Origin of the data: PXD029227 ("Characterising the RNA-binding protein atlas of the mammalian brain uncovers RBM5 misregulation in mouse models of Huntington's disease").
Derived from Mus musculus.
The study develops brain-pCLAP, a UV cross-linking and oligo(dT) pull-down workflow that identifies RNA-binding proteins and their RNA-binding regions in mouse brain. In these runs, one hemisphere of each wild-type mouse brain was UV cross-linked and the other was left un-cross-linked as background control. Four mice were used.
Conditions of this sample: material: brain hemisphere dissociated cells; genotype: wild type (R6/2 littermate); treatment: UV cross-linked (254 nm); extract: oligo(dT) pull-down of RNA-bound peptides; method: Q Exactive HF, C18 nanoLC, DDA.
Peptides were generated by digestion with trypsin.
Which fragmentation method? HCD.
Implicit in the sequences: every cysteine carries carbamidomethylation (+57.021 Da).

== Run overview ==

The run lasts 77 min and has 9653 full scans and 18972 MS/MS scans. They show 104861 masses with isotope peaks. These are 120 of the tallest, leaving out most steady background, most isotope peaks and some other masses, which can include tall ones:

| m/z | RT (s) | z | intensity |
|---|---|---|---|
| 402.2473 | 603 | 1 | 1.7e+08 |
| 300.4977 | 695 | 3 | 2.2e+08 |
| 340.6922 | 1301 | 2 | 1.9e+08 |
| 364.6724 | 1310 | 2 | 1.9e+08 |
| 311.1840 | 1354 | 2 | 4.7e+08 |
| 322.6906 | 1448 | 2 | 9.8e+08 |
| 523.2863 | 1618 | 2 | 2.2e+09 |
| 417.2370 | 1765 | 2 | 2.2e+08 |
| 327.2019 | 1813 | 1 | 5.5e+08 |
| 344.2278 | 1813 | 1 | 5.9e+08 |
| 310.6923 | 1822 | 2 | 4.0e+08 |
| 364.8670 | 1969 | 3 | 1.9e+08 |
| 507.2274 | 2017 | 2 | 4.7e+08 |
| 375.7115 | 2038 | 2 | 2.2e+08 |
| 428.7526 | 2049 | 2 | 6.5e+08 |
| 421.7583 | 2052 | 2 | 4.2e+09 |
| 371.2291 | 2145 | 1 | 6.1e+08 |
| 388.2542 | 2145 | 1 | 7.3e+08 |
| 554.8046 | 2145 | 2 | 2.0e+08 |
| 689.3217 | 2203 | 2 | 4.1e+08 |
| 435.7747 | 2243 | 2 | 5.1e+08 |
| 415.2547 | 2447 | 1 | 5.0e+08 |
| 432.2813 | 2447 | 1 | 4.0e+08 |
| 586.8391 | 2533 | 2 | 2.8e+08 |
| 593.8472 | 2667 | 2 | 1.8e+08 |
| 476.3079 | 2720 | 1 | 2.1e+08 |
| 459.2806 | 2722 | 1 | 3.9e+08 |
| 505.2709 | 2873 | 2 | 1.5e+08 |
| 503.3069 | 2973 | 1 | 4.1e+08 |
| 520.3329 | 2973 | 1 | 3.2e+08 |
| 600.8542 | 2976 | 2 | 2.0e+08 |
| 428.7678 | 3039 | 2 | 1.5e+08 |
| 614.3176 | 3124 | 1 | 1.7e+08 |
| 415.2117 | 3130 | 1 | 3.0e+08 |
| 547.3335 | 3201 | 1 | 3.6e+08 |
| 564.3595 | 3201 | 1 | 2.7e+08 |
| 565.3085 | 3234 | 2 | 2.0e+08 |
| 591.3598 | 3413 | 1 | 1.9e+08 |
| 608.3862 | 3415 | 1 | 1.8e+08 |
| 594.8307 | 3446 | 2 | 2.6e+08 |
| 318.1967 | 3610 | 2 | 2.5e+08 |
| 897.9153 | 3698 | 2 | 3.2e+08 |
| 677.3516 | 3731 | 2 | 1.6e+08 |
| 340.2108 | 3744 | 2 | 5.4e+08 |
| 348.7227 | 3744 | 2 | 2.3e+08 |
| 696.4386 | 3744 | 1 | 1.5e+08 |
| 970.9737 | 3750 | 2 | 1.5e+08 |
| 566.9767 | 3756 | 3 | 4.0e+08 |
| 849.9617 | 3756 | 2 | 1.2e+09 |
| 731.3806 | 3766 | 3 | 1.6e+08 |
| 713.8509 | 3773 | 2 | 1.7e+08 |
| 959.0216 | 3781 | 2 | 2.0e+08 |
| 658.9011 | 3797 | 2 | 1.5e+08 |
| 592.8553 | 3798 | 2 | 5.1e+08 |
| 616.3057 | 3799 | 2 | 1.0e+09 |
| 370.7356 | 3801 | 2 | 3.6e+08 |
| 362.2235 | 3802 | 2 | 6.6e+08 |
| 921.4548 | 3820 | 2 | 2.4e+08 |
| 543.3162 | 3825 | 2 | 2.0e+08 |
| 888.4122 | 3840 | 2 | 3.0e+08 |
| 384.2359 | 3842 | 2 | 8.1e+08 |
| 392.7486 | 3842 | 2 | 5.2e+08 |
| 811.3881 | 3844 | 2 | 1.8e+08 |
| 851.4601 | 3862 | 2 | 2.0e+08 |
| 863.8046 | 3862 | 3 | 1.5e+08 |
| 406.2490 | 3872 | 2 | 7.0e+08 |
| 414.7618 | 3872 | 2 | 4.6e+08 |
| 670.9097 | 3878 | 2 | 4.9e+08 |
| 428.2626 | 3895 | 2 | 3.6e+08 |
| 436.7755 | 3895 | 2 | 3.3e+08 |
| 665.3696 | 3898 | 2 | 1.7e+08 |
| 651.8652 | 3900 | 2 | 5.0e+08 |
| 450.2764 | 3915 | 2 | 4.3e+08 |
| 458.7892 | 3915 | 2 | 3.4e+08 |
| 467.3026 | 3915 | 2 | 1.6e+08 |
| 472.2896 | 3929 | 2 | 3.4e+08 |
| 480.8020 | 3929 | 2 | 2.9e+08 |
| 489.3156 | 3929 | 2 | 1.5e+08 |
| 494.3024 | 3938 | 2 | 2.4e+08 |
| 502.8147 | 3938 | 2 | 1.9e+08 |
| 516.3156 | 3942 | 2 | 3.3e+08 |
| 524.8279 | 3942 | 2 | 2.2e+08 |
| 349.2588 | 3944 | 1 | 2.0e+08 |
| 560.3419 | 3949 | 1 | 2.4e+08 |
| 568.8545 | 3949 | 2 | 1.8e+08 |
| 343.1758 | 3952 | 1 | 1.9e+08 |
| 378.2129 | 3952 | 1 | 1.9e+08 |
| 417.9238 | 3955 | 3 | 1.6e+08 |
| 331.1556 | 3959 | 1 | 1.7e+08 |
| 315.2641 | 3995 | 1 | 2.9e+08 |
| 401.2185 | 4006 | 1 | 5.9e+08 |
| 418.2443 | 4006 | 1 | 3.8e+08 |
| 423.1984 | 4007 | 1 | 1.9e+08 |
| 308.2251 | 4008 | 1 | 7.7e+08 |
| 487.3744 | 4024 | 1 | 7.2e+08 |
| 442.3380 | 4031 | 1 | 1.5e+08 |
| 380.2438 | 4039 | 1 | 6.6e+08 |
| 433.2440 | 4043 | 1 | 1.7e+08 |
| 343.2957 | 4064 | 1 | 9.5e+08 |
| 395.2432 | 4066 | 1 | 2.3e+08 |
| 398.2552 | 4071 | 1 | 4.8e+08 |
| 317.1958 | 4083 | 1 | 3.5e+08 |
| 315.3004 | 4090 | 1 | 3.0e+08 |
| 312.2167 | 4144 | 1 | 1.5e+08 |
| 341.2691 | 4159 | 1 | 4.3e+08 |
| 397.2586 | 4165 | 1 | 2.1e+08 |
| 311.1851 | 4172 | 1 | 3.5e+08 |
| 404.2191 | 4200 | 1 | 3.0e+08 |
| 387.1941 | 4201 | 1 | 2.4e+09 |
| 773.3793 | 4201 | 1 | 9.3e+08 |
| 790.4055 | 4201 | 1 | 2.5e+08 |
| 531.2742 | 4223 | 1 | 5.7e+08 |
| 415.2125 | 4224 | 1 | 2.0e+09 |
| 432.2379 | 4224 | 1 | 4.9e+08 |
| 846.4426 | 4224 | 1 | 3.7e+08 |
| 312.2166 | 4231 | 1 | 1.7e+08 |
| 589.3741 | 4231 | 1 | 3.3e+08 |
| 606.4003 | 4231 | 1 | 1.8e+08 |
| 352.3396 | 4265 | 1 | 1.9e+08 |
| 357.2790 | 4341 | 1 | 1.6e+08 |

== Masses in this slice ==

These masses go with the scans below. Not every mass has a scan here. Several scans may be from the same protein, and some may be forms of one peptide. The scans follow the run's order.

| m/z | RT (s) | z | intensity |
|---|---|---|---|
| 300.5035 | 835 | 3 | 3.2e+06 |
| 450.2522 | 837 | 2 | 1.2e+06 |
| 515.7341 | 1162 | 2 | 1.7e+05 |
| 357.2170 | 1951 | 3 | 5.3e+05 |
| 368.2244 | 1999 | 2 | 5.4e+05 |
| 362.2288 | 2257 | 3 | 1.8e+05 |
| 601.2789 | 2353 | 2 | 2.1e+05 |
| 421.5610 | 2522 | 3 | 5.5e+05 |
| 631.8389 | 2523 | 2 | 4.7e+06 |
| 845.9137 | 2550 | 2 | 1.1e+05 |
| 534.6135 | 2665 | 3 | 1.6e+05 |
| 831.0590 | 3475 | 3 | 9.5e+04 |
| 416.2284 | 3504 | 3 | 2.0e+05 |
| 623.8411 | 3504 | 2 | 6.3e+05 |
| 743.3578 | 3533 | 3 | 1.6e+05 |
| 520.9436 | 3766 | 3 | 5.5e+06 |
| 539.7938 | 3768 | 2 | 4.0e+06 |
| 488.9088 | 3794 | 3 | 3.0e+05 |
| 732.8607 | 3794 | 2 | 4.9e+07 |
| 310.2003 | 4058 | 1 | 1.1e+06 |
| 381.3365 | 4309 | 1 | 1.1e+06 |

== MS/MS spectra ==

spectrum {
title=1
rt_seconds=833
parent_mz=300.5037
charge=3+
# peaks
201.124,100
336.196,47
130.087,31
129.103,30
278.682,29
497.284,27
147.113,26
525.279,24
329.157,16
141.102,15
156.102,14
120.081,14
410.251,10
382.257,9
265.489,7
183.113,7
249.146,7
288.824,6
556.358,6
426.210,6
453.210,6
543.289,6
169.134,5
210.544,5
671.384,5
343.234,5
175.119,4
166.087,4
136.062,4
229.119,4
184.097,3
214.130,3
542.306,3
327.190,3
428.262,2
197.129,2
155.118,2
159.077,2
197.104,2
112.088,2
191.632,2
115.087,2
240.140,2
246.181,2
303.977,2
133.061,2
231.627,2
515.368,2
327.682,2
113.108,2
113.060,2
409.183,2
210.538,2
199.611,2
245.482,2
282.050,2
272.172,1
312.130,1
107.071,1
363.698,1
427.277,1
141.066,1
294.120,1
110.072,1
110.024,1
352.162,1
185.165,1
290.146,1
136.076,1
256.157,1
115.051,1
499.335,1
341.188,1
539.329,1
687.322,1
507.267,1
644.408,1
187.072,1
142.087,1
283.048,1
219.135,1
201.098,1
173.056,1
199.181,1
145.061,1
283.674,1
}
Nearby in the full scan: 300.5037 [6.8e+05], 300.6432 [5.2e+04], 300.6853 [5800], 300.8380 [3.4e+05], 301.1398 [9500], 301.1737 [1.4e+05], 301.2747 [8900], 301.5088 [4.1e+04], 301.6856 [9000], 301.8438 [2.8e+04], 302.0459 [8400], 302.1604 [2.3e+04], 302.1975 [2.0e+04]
Best match: DIDGRPVK
Match confidence: 99%
From: Dehydrogenase/reductase SDR family member 1 (Dhrs1, Q99L04)
Fragment ions: 201.124 = a(2), 336.196 = y(6)²⁺, 130.087 = y(1)-NH3, 129.103 = y(1)-H2O, 278.682 = y(5)²⁺, 147.113 = y(1), 329.157 = DGR internal, 410.251 = GRPV internal, 556.358 = y(5), 426.210 = DGRP internal, 169.134 = PV-CO internal, 671.384 = y(6), 343.234 = y(3), 229.119 = b(2), 214.130 = GR internal, 327.190 = y(6)-H2O²⁺, 197.129 = PV internal, 112.088 = imm(R-NH3), 246.181 = y(2), 327.682 = y(6)-NH3²⁺, 499.335 = y(4), 539.329 = y(5)-NH3, 173.056 = DG internal, 145.061 = DG-CO internal

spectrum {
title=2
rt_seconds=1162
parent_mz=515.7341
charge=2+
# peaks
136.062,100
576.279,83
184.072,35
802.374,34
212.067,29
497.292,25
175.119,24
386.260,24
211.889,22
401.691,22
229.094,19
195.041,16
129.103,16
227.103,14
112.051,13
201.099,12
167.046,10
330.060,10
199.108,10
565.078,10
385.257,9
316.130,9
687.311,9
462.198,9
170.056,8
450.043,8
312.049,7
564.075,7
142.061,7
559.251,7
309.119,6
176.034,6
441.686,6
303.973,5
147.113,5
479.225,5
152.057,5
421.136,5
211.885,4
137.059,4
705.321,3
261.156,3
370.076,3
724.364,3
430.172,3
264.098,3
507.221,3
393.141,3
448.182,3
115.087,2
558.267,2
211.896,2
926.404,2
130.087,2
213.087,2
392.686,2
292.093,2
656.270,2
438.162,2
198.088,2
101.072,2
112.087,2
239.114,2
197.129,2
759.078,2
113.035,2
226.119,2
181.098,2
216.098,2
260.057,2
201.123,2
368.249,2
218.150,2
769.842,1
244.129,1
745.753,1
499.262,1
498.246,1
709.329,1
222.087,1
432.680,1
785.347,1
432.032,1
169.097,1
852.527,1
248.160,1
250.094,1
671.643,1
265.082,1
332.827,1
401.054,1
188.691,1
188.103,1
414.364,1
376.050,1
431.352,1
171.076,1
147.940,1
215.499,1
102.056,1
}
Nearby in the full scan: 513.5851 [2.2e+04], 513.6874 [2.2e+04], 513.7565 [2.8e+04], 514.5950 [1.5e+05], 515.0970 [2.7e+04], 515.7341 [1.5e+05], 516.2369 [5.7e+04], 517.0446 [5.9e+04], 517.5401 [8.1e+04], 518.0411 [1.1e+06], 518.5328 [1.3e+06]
Best match: NNPEPW(+31.99)NK
Match confidence: 90%
From: Cytochrome c oxidase subunit NDUFA4 (Ndufa4, Q62425)
Fragment ions: 576.279 = y(4), 802.374 = y(6), 212.067 = b(2)-NH3, 401.691 = y(6)²⁺, 229.094 = b(2), 129.103 = y(1)-H2O, 201.099 = a(2), 687.311 = y(5)-H2O, 462.198 = y(3)-NH3, 559.251 = y(4)-NH3, 309.119 = b(3)-NH3, 147.113 = y(1), 479.225 = y(3), 705.321 = y(5), 261.156 = y(2), 430.172 = PW(+31.99)N internal, 507.221 = prec-NH3²⁺, 558.267 = y(4)-H2O, 130.087 = y(1)-NH3, 392.686 = y(6)-H2O²⁺, 656.270 = PEPW(+31.99)N internal, 438.162 = b(4)-NH3, 244.129 = y(2)-NH3, 785.347 = y(6)-NH3, 102.056 = imm(E)

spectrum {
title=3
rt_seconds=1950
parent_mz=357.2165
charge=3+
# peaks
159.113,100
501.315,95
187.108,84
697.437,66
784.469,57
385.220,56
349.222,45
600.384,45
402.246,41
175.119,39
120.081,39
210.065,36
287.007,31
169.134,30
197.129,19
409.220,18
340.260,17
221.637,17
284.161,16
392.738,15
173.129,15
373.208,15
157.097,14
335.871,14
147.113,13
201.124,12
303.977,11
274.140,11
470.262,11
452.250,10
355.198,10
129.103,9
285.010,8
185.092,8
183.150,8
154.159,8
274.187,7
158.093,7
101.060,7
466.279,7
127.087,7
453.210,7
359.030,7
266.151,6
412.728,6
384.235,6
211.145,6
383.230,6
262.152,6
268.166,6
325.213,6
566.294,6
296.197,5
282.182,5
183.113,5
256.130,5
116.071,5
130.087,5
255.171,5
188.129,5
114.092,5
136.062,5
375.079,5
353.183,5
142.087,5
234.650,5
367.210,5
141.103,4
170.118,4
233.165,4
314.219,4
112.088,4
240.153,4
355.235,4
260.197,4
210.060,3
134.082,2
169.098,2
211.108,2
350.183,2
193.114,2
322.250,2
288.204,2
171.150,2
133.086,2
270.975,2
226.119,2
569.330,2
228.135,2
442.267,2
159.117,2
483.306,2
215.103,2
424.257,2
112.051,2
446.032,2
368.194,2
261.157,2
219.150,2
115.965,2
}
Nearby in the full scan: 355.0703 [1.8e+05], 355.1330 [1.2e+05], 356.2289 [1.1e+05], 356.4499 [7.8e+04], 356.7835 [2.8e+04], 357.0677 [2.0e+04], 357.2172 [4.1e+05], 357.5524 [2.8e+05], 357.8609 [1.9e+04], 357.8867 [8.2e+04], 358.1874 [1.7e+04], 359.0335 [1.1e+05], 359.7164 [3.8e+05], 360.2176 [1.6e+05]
Best match: VSVSPVVQVR
Match confidence: 75%
Next best: something else (confidence 25%)
Fragment ions: 159.113 = a(2), 501.315 = y(4), 187.108 = b(2), 697.437 = y(6), 784.469 = y(7), 385.220 = y(3)-NH3, 349.222 = y(6)²⁺, 600.384 = y(5), 402.246 = y(3), 175.119 = y(1), 169.134 = PV-CO internal, 197.129 = PV internal, 284.161 = VSP internal, 392.738 = y(7)²⁺, 373.208 = b(4), 157.097 = SP-CO internal, 274.140 = SVS internal, 470.262 = b(5), 452.250 = b(5)-H2O, 355.198 = b(4)-H2O, 185.092 = SP internal, 274.187 = y(2), 158.093 = y(1)-NH3, 266.151 = VSP-H2O internal, 384.235 = y(3)-H2O, 383.230 = VSPV internal, 268.166 = b(3)-H2O, 296.197 = PVV internal, 256.130 = SVS-H2O internal, 112.088 = imm(R-NH3), 169.098 = b(2)-H2O, 193.114 = y(3)-NH3²⁺, 569.330 = b(6), 228.135 = VQ internal, 442.267 = a(5), 483.306 = y(4)-H2O, 424.257 = PVVQ internal

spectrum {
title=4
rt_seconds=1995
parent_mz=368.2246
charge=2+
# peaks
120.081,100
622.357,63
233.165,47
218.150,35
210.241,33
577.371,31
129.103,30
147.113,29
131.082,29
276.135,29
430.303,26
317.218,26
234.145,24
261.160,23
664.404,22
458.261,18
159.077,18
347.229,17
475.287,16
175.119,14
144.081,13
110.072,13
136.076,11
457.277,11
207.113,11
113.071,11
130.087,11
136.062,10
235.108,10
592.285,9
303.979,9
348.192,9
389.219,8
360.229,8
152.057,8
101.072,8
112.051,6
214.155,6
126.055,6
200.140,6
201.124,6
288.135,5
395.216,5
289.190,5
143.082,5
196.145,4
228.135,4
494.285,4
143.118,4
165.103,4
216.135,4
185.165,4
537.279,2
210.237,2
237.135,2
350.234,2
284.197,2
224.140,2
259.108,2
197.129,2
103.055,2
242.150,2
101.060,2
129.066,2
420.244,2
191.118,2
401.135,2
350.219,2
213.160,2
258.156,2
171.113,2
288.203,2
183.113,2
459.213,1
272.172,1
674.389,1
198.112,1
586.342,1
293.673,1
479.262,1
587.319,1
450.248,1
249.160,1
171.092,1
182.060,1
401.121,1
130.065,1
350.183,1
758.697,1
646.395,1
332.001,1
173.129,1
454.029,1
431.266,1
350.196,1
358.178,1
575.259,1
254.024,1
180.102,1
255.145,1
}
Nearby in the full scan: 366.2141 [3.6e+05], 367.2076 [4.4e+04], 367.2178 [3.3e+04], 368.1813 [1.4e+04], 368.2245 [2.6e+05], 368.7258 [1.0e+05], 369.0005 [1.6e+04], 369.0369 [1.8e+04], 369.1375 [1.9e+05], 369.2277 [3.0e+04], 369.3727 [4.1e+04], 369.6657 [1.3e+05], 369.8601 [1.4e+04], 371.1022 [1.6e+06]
Best match: ASFLVAK
Match confidence: 95%
From: Cytosolic carboxypeptidase 1 (Agtpbp1, Q641K1)
Fragment ions: 120.081 = imm(F), 218.150 = y(2), 577.371 = y(5), 129.103 = y(1)-H2O, 147.113 = y(1), 131.082 = a(2), 430.303 = y(4), 317.218 = y(3), 664.404 = y(6), 159.077 = b(2), 130.087 = y(1)-NH3, 348.192 = SFL internal, 360.229 = FLV internal, 200.140 = y(2)-H2O, 201.124 = y(2)-NH3, 288.135 = b(3)-H2O, 289.190 = y(5)²⁺, 284.197 = LVA internal, 646.395 = y(6)-H2O, 431.266 = FLVA internal

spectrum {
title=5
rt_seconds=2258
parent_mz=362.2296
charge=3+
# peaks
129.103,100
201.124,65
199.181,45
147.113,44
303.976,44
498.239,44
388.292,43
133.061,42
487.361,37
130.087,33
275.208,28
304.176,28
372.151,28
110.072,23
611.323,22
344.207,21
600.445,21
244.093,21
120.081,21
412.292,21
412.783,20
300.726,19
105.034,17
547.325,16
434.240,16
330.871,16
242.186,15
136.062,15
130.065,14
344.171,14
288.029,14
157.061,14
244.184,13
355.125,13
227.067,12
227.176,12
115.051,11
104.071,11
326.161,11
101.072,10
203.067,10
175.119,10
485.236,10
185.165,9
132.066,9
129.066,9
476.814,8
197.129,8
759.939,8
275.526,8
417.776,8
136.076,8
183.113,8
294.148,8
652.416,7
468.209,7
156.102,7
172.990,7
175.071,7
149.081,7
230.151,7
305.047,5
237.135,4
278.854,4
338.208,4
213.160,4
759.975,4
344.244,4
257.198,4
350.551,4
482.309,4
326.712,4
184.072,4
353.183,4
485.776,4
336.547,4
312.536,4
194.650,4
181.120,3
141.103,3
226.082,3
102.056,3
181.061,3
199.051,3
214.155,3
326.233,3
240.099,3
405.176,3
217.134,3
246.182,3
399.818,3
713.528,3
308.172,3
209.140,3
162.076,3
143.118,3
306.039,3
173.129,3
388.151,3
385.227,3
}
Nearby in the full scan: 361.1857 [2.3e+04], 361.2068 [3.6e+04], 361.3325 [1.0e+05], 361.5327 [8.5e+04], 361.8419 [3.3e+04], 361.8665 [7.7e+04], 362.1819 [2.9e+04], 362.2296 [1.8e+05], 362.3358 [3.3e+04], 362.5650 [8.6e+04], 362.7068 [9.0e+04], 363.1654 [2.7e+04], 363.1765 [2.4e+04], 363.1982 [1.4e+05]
Best match: DQQLLVLKK
Match confidence: 99%
From: Acyl-CoA:lysophosphatidylglycerol acyltransferase 1 (Lpgat1, Q91YX5)
Fragment ions: 129.103 = y(1)-H2O, 147.113 = y(1), 388.292 = y(3), 487.361 = y(4), 130.087 = y(1)-NH3, 275.208 = y(2), 372.151 = b(3), 600.445 = y(5), 244.093 = b(2), 412.783 = y(7)-NH3²⁺, 300.726 = y(5)²⁺, 244.184 = y(4)²⁺, 355.125 = b(3)-NH3, 227.067 = b(2)-NH3, 101.072 = imm(Q), 485.236 = b(4), 476.814 = y(8)-NH3²⁺, 468.209 = b(4)-NH3, 257.198 = y(2)-H2O, 194.650 = y(3)²⁺, 226.082 = b(2)-H2O, 713.528 = y(6)

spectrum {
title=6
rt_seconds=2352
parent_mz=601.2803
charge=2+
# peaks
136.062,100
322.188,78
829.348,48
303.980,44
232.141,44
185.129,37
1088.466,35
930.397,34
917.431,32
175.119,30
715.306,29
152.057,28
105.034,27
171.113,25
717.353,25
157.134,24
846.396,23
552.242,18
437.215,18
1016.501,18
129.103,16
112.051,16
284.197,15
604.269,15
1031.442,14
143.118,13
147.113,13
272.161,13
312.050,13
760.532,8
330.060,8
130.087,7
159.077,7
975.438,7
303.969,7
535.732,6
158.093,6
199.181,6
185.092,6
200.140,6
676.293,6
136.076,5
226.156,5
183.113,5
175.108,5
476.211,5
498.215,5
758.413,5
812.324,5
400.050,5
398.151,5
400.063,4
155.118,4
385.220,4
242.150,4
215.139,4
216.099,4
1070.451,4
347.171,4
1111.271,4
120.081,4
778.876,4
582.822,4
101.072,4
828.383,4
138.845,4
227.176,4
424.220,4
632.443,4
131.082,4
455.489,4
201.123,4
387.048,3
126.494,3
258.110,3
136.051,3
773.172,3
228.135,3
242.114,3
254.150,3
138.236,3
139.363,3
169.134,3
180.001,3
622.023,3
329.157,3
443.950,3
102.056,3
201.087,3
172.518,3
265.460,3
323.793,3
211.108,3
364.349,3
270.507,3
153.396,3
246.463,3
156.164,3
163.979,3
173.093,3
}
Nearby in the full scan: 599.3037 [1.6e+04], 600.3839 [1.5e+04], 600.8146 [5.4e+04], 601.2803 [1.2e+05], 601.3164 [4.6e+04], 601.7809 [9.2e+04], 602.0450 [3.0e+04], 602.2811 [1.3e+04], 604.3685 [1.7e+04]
Best match: LGTTNYDDFR
Match confidence: 99%
From: Stonin-2 (Ston2, Q8BZ60)
Fragment ions: 322.188 = y(2), 829.348 = y(6), 1088.466 = y(9), 930.397 = y(7), 175.119 = y(1), 715.306 = y(5), 171.113 = b(2), 552.242 = y(4), 437.215 = y(3), 1031.442 = y(8), 143.118 = a(2), 272.161 = b(3), 535.732 = y(9)-H2O²⁺, 158.093 = y(1)-NH3, 136.076 = imm(Y), 812.324 = y(6)-NH3, 1070.451 = y(9)-H2O, 120.081 = imm(F), 254.150 = b(3)-H2O

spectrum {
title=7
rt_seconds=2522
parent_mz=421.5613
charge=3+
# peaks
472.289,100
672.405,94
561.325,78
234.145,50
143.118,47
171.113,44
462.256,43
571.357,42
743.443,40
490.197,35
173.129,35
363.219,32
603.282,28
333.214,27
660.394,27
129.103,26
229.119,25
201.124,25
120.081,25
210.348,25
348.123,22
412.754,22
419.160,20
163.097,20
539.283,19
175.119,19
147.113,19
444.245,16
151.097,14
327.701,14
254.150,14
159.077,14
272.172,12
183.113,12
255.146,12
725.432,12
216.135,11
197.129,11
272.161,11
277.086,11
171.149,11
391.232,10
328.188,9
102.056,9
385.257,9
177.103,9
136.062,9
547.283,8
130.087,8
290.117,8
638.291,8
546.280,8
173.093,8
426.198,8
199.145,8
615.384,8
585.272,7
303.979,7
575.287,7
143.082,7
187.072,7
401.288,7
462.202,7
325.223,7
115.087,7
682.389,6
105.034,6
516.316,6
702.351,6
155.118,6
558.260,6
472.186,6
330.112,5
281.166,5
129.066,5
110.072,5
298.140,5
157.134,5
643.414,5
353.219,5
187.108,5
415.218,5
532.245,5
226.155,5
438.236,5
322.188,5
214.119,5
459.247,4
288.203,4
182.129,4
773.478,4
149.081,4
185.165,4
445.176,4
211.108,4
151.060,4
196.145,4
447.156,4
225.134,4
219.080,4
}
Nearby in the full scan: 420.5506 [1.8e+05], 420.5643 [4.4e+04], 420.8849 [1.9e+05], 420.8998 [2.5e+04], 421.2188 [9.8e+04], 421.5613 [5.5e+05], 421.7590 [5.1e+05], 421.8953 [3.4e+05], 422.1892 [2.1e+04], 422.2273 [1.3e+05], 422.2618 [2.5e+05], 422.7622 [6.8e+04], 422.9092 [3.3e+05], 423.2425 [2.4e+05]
Best match: AAM(+15.99)EALVVEVSK
Match confidence: 99%
From: ATP-dependent RNA helicase A (Dhx9, O70133)
Fragment ions: 561.325 = y(5), 234.145 = y(2), 462.256 = y(4), 490.197 = b(5), 603.282 = b(6), 333.214 = y(3), 660.394 = y(6), 129.103 = y(1)-H2O, 348.123 = AM(+15.99)E internal, 419.160 = b(4), 539.283 = b(6)-CH4SO, 147.113 = y(1), 444.245 = y(4)-H2O, 216.135 = y(2)-H2O, 272.161 = y(5)-H2O²⁺, 328.188 = VVE internal, 102.056 = imm(E), 130.087 = y(1)-NH3, 290.117 = b(3), 426.198 = b(5)-CH4SO, 585.272 = b(6)-H2O, 575.287 = a(6), 143.082 = b(2), 462.202 = a(5), 115.087 = a(2), 702.351 = b(7), 472.186 = b(5)-H2O, 330.112 = AM(+15.99)E-H2O internal, 281.166 = y(5)²⁺, 415.218 = VEVS internal, 322.188 = y(6)-NH3²⁺, 773.478 = y(7)

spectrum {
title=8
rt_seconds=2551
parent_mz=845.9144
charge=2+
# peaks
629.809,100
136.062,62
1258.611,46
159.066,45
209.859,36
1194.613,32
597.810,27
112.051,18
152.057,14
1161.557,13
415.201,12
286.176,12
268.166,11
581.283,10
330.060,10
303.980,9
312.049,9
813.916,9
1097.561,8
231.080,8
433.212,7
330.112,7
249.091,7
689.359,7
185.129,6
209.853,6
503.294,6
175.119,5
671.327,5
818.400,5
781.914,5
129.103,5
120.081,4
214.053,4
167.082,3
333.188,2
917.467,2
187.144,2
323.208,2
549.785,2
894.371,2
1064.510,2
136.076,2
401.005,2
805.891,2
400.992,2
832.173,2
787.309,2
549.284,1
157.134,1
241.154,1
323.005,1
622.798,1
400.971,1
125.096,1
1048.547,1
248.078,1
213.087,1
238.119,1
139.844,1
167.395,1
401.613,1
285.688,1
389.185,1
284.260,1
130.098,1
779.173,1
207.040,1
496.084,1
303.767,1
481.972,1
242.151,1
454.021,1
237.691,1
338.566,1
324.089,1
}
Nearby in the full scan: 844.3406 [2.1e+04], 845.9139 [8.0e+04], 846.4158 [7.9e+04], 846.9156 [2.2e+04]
Best match: LATM(+15.99)PPM(+15.99)VEGEGLASR
Match confidence: 99%
From: Ankyrin-2 (Ank2, Q8C8R3)
Fragment ions: 629.809 = y(12)²⁺, 1258.611 = y(12), 1194.613 = y(12)-CH4SO, 597.810 = y(12)-CH4SO²⁺, 1161.557 = y(11), 415.201 = b(4)-H2O, 286.176 = b(3), 268.166 = b(3)-H2O, 581.283 = y(11)²⁺, 813.916 = prec-CH4SO²⁺, 1097.561 = y(11)-CH4SO, 433.212 = b(4), 689.359 = y(7), 185.129 = b(2), 503.294 = y(5), 175.119 = y(1), 818.400 = y(8), 333.188 = y(3), 917.467 = y(9), 549.785 = y(11)-CH4SO²⁺ isotope, 1064.510 = y(10), 549.284 = y(11)-CH4SO²⁺, 157.134 = a(2), 242.151 = GLA internal

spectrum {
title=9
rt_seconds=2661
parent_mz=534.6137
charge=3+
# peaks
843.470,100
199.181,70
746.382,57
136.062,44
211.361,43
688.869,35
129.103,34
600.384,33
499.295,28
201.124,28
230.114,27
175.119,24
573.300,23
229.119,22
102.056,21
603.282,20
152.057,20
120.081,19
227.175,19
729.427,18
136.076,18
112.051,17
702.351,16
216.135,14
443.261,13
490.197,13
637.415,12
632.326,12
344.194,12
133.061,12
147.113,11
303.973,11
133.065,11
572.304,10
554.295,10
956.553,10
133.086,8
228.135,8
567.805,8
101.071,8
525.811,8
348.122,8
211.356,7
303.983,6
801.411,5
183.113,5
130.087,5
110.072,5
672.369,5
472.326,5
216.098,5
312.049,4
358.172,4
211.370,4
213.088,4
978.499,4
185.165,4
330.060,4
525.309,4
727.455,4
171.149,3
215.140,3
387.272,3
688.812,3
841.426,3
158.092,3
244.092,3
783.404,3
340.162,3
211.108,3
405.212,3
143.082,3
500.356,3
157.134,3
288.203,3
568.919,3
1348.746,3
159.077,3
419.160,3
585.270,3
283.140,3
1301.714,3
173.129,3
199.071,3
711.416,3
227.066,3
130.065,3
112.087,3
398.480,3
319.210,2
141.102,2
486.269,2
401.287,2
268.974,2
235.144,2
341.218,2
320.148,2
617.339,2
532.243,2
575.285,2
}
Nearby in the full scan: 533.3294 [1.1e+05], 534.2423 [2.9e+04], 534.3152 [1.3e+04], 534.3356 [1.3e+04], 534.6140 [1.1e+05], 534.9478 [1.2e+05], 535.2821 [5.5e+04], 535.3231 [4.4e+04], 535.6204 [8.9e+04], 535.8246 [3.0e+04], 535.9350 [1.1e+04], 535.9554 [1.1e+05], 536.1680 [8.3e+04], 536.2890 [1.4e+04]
Against scan 7, this peptide measures about 339.16 Da heavier. The peaks in common include scan 7's b(2), b(4), b(5), b(6) and b(7). Moved by the same mass: that scan's y(1) to 486.269 (y(4) here), y(2) to 573.300 (y(5) here), y(3) to 672.369 (y(6) here).
Best match: AAM(+15.99)EALVVEVSKQPN
Match confidence: 90%
From: ATP-dependent RNA helicase A (Dhx9, O70133)
Fragment ions: 230.114 = y(2), 573.300 = y(5), 102.056 = imm(E), 603.282 = b(6), 702.351 = b(7), 490.197 = b(5), 133.061 = y(1), 101.071 = imm(Q), 801.411 = b(8), 672.369 = y(6), 358.172 = y(3), 213.088 = y(2)-NH3, 783.404 = b(8)-H2O, 340.162 = y(3)-H2O, 143.082 = b(2), 419.160 = b(4), 585.270 = b(6)-H2O, 486.269 = y(4), 575.285 = a(6)

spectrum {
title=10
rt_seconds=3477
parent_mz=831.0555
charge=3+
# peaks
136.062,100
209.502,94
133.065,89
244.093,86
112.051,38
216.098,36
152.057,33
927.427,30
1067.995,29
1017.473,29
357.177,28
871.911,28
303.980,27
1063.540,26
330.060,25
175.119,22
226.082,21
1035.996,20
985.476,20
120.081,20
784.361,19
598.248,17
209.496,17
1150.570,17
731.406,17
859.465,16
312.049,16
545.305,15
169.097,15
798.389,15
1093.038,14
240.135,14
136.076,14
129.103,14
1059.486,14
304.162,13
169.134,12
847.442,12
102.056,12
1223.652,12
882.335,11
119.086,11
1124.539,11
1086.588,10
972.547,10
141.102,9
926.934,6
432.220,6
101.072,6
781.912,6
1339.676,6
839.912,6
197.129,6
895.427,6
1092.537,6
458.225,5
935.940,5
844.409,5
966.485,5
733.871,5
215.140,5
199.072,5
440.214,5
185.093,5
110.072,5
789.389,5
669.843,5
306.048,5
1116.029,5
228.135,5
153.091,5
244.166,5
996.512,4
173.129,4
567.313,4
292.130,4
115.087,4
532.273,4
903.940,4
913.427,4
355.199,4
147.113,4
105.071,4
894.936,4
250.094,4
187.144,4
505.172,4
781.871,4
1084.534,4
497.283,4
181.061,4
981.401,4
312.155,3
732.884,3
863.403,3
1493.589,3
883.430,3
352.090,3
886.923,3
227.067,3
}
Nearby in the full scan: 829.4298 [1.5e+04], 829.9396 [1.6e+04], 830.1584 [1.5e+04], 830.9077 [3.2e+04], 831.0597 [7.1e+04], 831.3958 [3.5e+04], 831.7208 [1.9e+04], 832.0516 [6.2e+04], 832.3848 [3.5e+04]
Best match: NELTYQM(+15.99)EQDHNLQSVLQER
Match confidence: 99%
From: ATP-dependent RNA helicase A (Dhx9, O70133)
Fragment ions: 244.093 = b(2), 216.098 = a(2), 927.427 = y(15)-NH3²⁺, 1067.995 = y(17)²⁺, 1017.473 = y(16)²⁺, 357.177 = b(3), 871.911 = y(14)²⁺, 175.119 = y(1), 226.082 = b(2)-H2O, 1035.996 = y(17)-CH4SO²⁺, 985.476 = y(16)-CH4SO²⁺, 731.406 = y(6), 859.465 = y(7), 545.305 = y(4), 798.389 = y(13)²⁺, 1093.038 = y(18)-CH4SO²⁺ isotope, 136.076 = imm(Y), 1059.486 = y(17)-NH3²⁺, 304.162 = y(2), 102.056 = imm(E), 1223.652 = y(10), 1124.539 = y(18)²⁺, 1086.588 = y(9), 972.547 = y(8), 926.934 = y(15)-H2O²⁺, 432.220 = y(3), 101.072 = imm(Q), 839.912 = y(14)-CH4SO²⁺, 1092.537 = y(18)-CH4SO²⁺, 458.225 = b(4), 935.940 = y(15)²⁺, 733.871 = y(12)²⁺, 440.214 = b(4)-H2O, 110.072 = imm(H), 789.389 = y(13)-H2O²⁺, 669.843 = y(11)²⁺, 1116.029 = y(18)-NH3²⁺, 903.940 = y(15)-CH4SO²⁺, 863.403 = y(14)-NH3²⁺, 227.067 = b(2)-NH3

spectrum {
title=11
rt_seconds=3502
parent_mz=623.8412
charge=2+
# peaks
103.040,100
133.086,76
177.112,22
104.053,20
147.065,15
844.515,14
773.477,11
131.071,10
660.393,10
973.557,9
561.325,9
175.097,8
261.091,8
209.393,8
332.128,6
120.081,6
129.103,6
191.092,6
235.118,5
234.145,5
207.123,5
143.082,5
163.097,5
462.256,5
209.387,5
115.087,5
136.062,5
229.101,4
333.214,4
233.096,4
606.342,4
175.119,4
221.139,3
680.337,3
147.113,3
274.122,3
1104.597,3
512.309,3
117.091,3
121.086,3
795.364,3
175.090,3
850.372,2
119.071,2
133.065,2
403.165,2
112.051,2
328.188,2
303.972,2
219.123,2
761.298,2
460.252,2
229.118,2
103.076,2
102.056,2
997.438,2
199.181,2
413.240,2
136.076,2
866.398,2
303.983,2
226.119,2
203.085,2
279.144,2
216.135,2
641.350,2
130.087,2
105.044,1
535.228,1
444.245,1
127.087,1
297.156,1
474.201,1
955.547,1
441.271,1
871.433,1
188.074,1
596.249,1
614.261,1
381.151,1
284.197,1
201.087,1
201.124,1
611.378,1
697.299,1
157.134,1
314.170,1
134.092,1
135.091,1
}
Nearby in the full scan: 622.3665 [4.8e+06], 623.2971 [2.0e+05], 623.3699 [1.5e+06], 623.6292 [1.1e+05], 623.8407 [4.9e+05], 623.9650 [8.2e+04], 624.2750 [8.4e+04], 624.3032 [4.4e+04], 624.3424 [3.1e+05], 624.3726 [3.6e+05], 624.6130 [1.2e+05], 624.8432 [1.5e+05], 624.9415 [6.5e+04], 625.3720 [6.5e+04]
Against scan 7, this peptide measures about 15.99 Da lighter. Recurring here: that scan's b(2), y(1), y(2), y(3), y(4), y(5), y(6) and y(7). Shifted by that mass: that scan's b(3) to 274.122, b(4) to 403.165, b(5) to 474.201.
Best match: AAMEALVVEVSK
Match confidence: 99%
From: ATP-dependent RNA helicase A (Dhx9, O70133)
Fragment ions: 104.053 = imm(M), 844.515 = y(8), 773.477 = y(7), 660.393 = y(6), 973.557 = y(9), 561.325 = y(5), 332.128 = AME internal, 129.103 = y(1)-H2O, 234.145 = y(2), 143.082 = b(2), 462.256 = y(4), 115.087 = a(2), 333.214 = y(3), 147.113 = y(1), 274.122 = b(3), 1104.597 = y(10), 403.165 = b(4), 328.188 = VVE internal, 102.056 = imm(E), 413.240 = EALV internal, 216.135 = y(2)-H2O, 130.087 = y(1)-NH3, 444.245 = y(4)-H2O, 474.201 = b(5), 955.547 = y(9)-H2O, 441.271 = LVVE internal, 284.197 = ALV internal, 314.170 = EAL internal
Likely also present: SKPGAAMVEMADGYAVDR, charge 3, m/z 623.30; its peaks: 175.119 = y(1), 460.252 = y(4), 680.337 = y(6), 795.364 = y(7), 866.398 = y(8), 871.433 = b(9), 997.438 = y(9)

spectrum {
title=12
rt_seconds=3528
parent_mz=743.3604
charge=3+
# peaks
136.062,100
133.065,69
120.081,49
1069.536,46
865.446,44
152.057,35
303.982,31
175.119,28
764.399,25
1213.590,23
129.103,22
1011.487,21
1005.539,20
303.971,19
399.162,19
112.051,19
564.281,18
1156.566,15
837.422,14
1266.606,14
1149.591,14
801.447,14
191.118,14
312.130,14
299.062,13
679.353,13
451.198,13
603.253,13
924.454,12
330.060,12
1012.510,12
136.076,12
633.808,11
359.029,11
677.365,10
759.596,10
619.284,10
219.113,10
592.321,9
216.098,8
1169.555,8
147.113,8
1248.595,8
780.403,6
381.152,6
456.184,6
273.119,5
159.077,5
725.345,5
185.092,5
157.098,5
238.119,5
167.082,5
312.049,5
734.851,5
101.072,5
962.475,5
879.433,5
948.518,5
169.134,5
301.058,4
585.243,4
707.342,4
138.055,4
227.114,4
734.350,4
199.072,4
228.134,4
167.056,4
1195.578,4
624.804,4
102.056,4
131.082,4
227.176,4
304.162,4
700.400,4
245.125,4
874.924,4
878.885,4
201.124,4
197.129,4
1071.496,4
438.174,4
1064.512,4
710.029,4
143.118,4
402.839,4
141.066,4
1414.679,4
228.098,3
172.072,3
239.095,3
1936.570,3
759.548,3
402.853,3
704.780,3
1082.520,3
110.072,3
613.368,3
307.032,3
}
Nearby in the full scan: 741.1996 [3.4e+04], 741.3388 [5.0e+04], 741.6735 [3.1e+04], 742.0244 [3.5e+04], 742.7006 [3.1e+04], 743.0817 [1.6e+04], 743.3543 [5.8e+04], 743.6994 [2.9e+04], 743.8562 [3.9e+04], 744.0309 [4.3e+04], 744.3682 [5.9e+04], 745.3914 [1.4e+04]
Best match: AFAQSNPVFPSASSGTSFAAQR
Match confidence: 99%
From: RNA-binding protein 20 (Rbm20, Q3UQS8)
Fragment ions: 120.081 = imm(F), 175.119 = y(1), 1011.487 = y(10), 837.422 = y(8), 1266.606 = y(13), 191.118 = a(2), 679.353 = y(6), 924.454 = y(9), 633.808 = y(13)²⁺, 619.284 = b(6), 219.113 = b(2), 592.321 = y(5), 1169.555 = y(12), 1248.595 = y(13)-H2O, 780.403 = y(7), 101.072 = imm(Q), 962.475 = b(9), 707.342 = y(14)²⁺, 624.804 = y(13)-H2O²⁺, 1064.512 = y(11)-H2O, 1082.520 = y(11)

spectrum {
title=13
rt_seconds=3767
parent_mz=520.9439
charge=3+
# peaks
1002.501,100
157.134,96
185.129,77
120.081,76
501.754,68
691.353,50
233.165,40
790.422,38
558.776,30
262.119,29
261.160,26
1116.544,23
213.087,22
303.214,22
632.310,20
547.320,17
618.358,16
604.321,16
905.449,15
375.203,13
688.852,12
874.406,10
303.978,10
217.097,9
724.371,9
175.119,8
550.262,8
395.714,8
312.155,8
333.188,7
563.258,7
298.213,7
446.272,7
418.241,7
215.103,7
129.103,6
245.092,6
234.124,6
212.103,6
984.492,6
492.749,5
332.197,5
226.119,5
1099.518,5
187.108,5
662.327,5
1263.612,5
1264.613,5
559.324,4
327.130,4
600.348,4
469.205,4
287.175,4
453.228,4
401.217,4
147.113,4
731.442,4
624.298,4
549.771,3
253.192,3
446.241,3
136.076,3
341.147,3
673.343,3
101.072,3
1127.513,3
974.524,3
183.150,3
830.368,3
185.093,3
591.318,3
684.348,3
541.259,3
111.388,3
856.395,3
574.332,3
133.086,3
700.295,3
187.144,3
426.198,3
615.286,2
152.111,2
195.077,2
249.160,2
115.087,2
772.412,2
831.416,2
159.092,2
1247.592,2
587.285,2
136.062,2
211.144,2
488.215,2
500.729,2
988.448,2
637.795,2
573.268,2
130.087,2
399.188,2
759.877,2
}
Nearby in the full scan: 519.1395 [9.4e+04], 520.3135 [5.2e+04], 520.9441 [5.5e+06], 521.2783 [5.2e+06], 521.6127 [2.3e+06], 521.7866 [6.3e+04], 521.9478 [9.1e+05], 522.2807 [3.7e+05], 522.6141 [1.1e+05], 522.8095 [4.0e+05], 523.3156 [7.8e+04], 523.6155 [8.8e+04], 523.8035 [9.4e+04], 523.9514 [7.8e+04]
Best match: LALFNPDVSWDRK
Match confidence: 99%
From: Cytochrome c oxidase subunit NDUFA4 (Ndufa4, Q62425)
Fragment ions: 1002.501 = y(8), 157.134 = a(2), 185.129 = b(2), 120.081 = imm(F), 501.754 = y(8)²⁺, 691.353 = y(5), 233.165 = LF-CO internal, 790.422 = y(6), 558.776 = y(9)²⁺, 262.119 = FN internal, 261.160 = LF internal, 1116.544 = y(9), 213.087 = PD internal, 303.214 = y(2), 632.310 = y(10)²⁺, 604.321 = y(4), 905.449 = y(7), 375.203 = LFN internal, 688.852 = y(11)²⁺, 724.371 = y(12)²⁺, 550.262 = y(9)-NH3²⁺, 395.714 = y(6)²⁺, 312.155 = PDV internal, 298.213 = b(3), 418.241 = y(3), 215.103 = DV internal, 129.103 = y(1)-H2O, 234.124 = FN-CO internal, 212.103 = NP internal, 984.492 = y(8)-H2O, 492.749 = y(8)-H2O²⁺, 332.197 = ALF internal, 1099.518 = y(9)-NH3, 187.108 = VS internal, 1263.612 = y(10), 1264.613 = y(10) isotope, 559.324 = b(5), 327.130 = NPD internal, 453.228 = y(7)²⁺, 401.217 = y(3)-NH3, 147.113 = y(1), 549.771 = y(9)-H2O²⁺, 446.241 = ALFN internal, 673.343 = y(5)-H2O, 185.093 = PD-CO internal, 700.295 = PDVSWD internal, 426.198 = NPDV internal, 152.111 = y(2)²⁺, 772.412 = y(6)-H2O, 159.092 = imm(W), 488.215 = DVSW internal, 130.087 = y(1)-NH3, 399.188 = PDVS internal

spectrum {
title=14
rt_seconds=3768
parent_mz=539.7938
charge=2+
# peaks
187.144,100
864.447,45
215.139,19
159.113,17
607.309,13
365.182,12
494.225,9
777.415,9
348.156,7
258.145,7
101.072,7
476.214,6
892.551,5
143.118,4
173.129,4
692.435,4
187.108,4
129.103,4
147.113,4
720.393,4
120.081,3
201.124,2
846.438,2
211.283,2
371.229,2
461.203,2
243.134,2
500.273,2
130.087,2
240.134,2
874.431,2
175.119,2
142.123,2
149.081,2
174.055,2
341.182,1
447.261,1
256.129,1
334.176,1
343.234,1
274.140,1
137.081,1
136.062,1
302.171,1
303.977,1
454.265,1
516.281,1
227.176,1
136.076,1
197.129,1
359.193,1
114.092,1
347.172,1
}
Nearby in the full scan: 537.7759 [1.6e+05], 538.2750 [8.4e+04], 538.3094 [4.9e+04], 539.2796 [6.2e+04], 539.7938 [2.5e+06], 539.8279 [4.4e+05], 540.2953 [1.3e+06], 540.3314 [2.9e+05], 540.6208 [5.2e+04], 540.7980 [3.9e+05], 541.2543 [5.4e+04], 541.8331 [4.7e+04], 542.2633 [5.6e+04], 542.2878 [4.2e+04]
Best match: TLSGLLEW(+31.99)K
Match confidence: 90%
From: Heterogeneous nuclear ribonucleoprotein L-like (Hnrnpll, Q921F4)
Fragment ions: 187.144 = a(2), 864.447 = y(7), 215.139 = b(2), 607.309 = y(4), 365.182 = y(2), 494.225 = y(3), 777.415 = y(6), 348.156 = y(2)-NH3, 258.145 = LSG internal, 476.214 = y(3)-H2O, 173.129 = LS-CO internal, 129.103 = y(1)-H2O, 147.113 = y(1), 720.393 = y(5), 201.124 = LS internal, 846.438 = y(7)-H2O, 371.229 = LSGL internal, 461.203 = LEW(+31.99) internal, 243.134 = LE internal, 130.087 = y(1)-NH3, 240.134 = LSG-H2O internal, 341.182 = b(4)-H2O, 302.171 = b(3), 454.265 = b(5)-H2O, 227.176 = LL internal, 197.129 = b(2)-H2O, 359.193 = b(4), 347.172 = y(2)-H2O

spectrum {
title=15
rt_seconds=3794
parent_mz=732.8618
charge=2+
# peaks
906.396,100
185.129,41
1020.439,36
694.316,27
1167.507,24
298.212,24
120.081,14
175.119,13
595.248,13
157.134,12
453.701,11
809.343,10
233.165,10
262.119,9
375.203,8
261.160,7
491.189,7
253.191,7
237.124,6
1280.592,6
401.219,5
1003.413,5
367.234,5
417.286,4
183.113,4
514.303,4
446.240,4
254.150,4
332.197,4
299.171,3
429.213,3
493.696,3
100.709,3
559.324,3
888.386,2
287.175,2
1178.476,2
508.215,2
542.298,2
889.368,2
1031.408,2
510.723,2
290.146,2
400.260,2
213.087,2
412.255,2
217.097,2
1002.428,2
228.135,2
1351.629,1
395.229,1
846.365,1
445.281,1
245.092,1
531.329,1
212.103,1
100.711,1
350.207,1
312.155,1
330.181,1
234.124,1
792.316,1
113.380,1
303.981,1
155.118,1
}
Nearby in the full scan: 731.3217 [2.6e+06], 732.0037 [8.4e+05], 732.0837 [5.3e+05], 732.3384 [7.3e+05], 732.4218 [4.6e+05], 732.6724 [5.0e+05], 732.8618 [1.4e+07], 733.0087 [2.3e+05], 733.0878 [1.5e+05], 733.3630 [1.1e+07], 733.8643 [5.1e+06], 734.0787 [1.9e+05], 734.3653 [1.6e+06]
Against scan 13, this peptide measures about 96.10 Da lighter. The peaks in common include that scan's b(2), b(3) and b(5). Moved by the same mass: scan 13's y(4) to 508.215 (y(3) here), y(5) to 595.248 (y(4) here), y(6) to 694.316 (y(5) here), y(7) to 809.343 (y(6) here), y(8) to 906.396 (y(7) here).
Best match: LALFNPDVSW(+31.99)DR
Match confidence: 90%
From: Cytochrome c oxidase subunit NDUFA4 (Ndufa4, Q62425)
Fragment ions: 906.396 = y(7), 185.129 = b(2), 1020.439 = y(8), 694.316 = y(5), 1167.507 = y(9), 298.212 = b(3), 120.081 = imm(F), 175.119 = y(1), 595.248 = y(4), 157.134 = a(2), 453.701 = y(7)²⁺, 809.343 = y(6), 233.165 = LF-CO internal, 262.119 = FN internal, 375.203 = LFN internal, 261.160 = LF internal, 491.189 = y(3)-NH3, 1280.592 = y(10), 1003.413 = y(8)-NH3, 417.286 = a(4), 446.240 = ALFN internal, 332.197 = ALF internal, 559.324 = b(5), 888.386 = y(7)-H2O, 508.215 = y(3), 542.298 = b(5)-NH3, 889.368 = y(7)-NH3, 510.723 = y(8)²⁺, 290.146 = y(2), 213.087 = PD internal, 1002.428 = y(8)-H2O, 1351.629 = y(11), 445.281 = b(4), 531.329 = a(5), 212.103 = NP internal, 312.155 = PDV internal, 234.124 = FN-CO internal, 792.316 = y(6)-NH3

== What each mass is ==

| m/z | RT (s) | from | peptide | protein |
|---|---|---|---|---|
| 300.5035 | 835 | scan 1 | DIDGRPVK | Dhrs1 |
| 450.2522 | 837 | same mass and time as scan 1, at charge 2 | DIDGRPVK | Dhrs1 |
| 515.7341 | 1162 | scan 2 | NNPEPW(+31.99)NK | Ndufa4 |
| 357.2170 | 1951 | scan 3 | VSVSPVVQVR (uncertain) | - |
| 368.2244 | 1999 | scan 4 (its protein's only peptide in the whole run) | ASFLVAK | Agtpbp1 (rests on one peptide) |
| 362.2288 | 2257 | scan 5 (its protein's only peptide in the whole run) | DQQLLVLKK | Lpgat1 (rests on one peptide) |
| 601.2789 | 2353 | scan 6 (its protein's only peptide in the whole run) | LGTTNYDDFR | Ston2 (rests on one peptide) |
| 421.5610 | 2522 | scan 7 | AAM(+15.99)EALVVEVSK | Dhx9 |
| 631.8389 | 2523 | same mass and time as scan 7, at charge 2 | AAM(+15.99)EALVVEVSK | Dhx9 |
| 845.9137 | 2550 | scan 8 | LATM(+15.99)PPM(+15.99)VEGEGLASR | Ank2 |
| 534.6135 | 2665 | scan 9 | AAM(+15.99)EALVVEVSKQPN | Dhx9 |
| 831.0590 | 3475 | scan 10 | NELTYQM(+15.99)EQDHNLQSVLQER | Dhx9 |
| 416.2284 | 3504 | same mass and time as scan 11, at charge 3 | AAMEALVVEVSK | Dhx9 |
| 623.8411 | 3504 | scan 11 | AAMEALVVEVSK | Dhx9 |
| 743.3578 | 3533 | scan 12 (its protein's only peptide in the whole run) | AFAQSNPVFPSASSGTSFAAQR | Rbm20 (rests on one peptide) |
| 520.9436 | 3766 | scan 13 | LALFNPDVSWDRK | Ndufa4 |
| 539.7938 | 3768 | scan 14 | TLSGLLEW(+31.99)K | Hnrnpll |
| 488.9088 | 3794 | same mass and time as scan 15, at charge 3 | LALFNPDVSW(+31.99)DR | Ndufa4 |
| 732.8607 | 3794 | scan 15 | LALFNPDVSW(+31.99)DR | Ndufa4 |
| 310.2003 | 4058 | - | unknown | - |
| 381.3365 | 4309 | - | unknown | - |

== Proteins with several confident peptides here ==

- Scans 2, 13 and 15: 3 peptides of Cytochrome c oxidase subunit NDUFA4 (Ndufa4, Q62425). These scans cover residues 36-56 of its 82 residues.
- Scans 7, 9, 10 and 11: 3 peptides of ATP-dependent RNA helicase A (Dhx9, O70133). These scans cover residues 368-387 and 1106-1120 of its 1380 residues.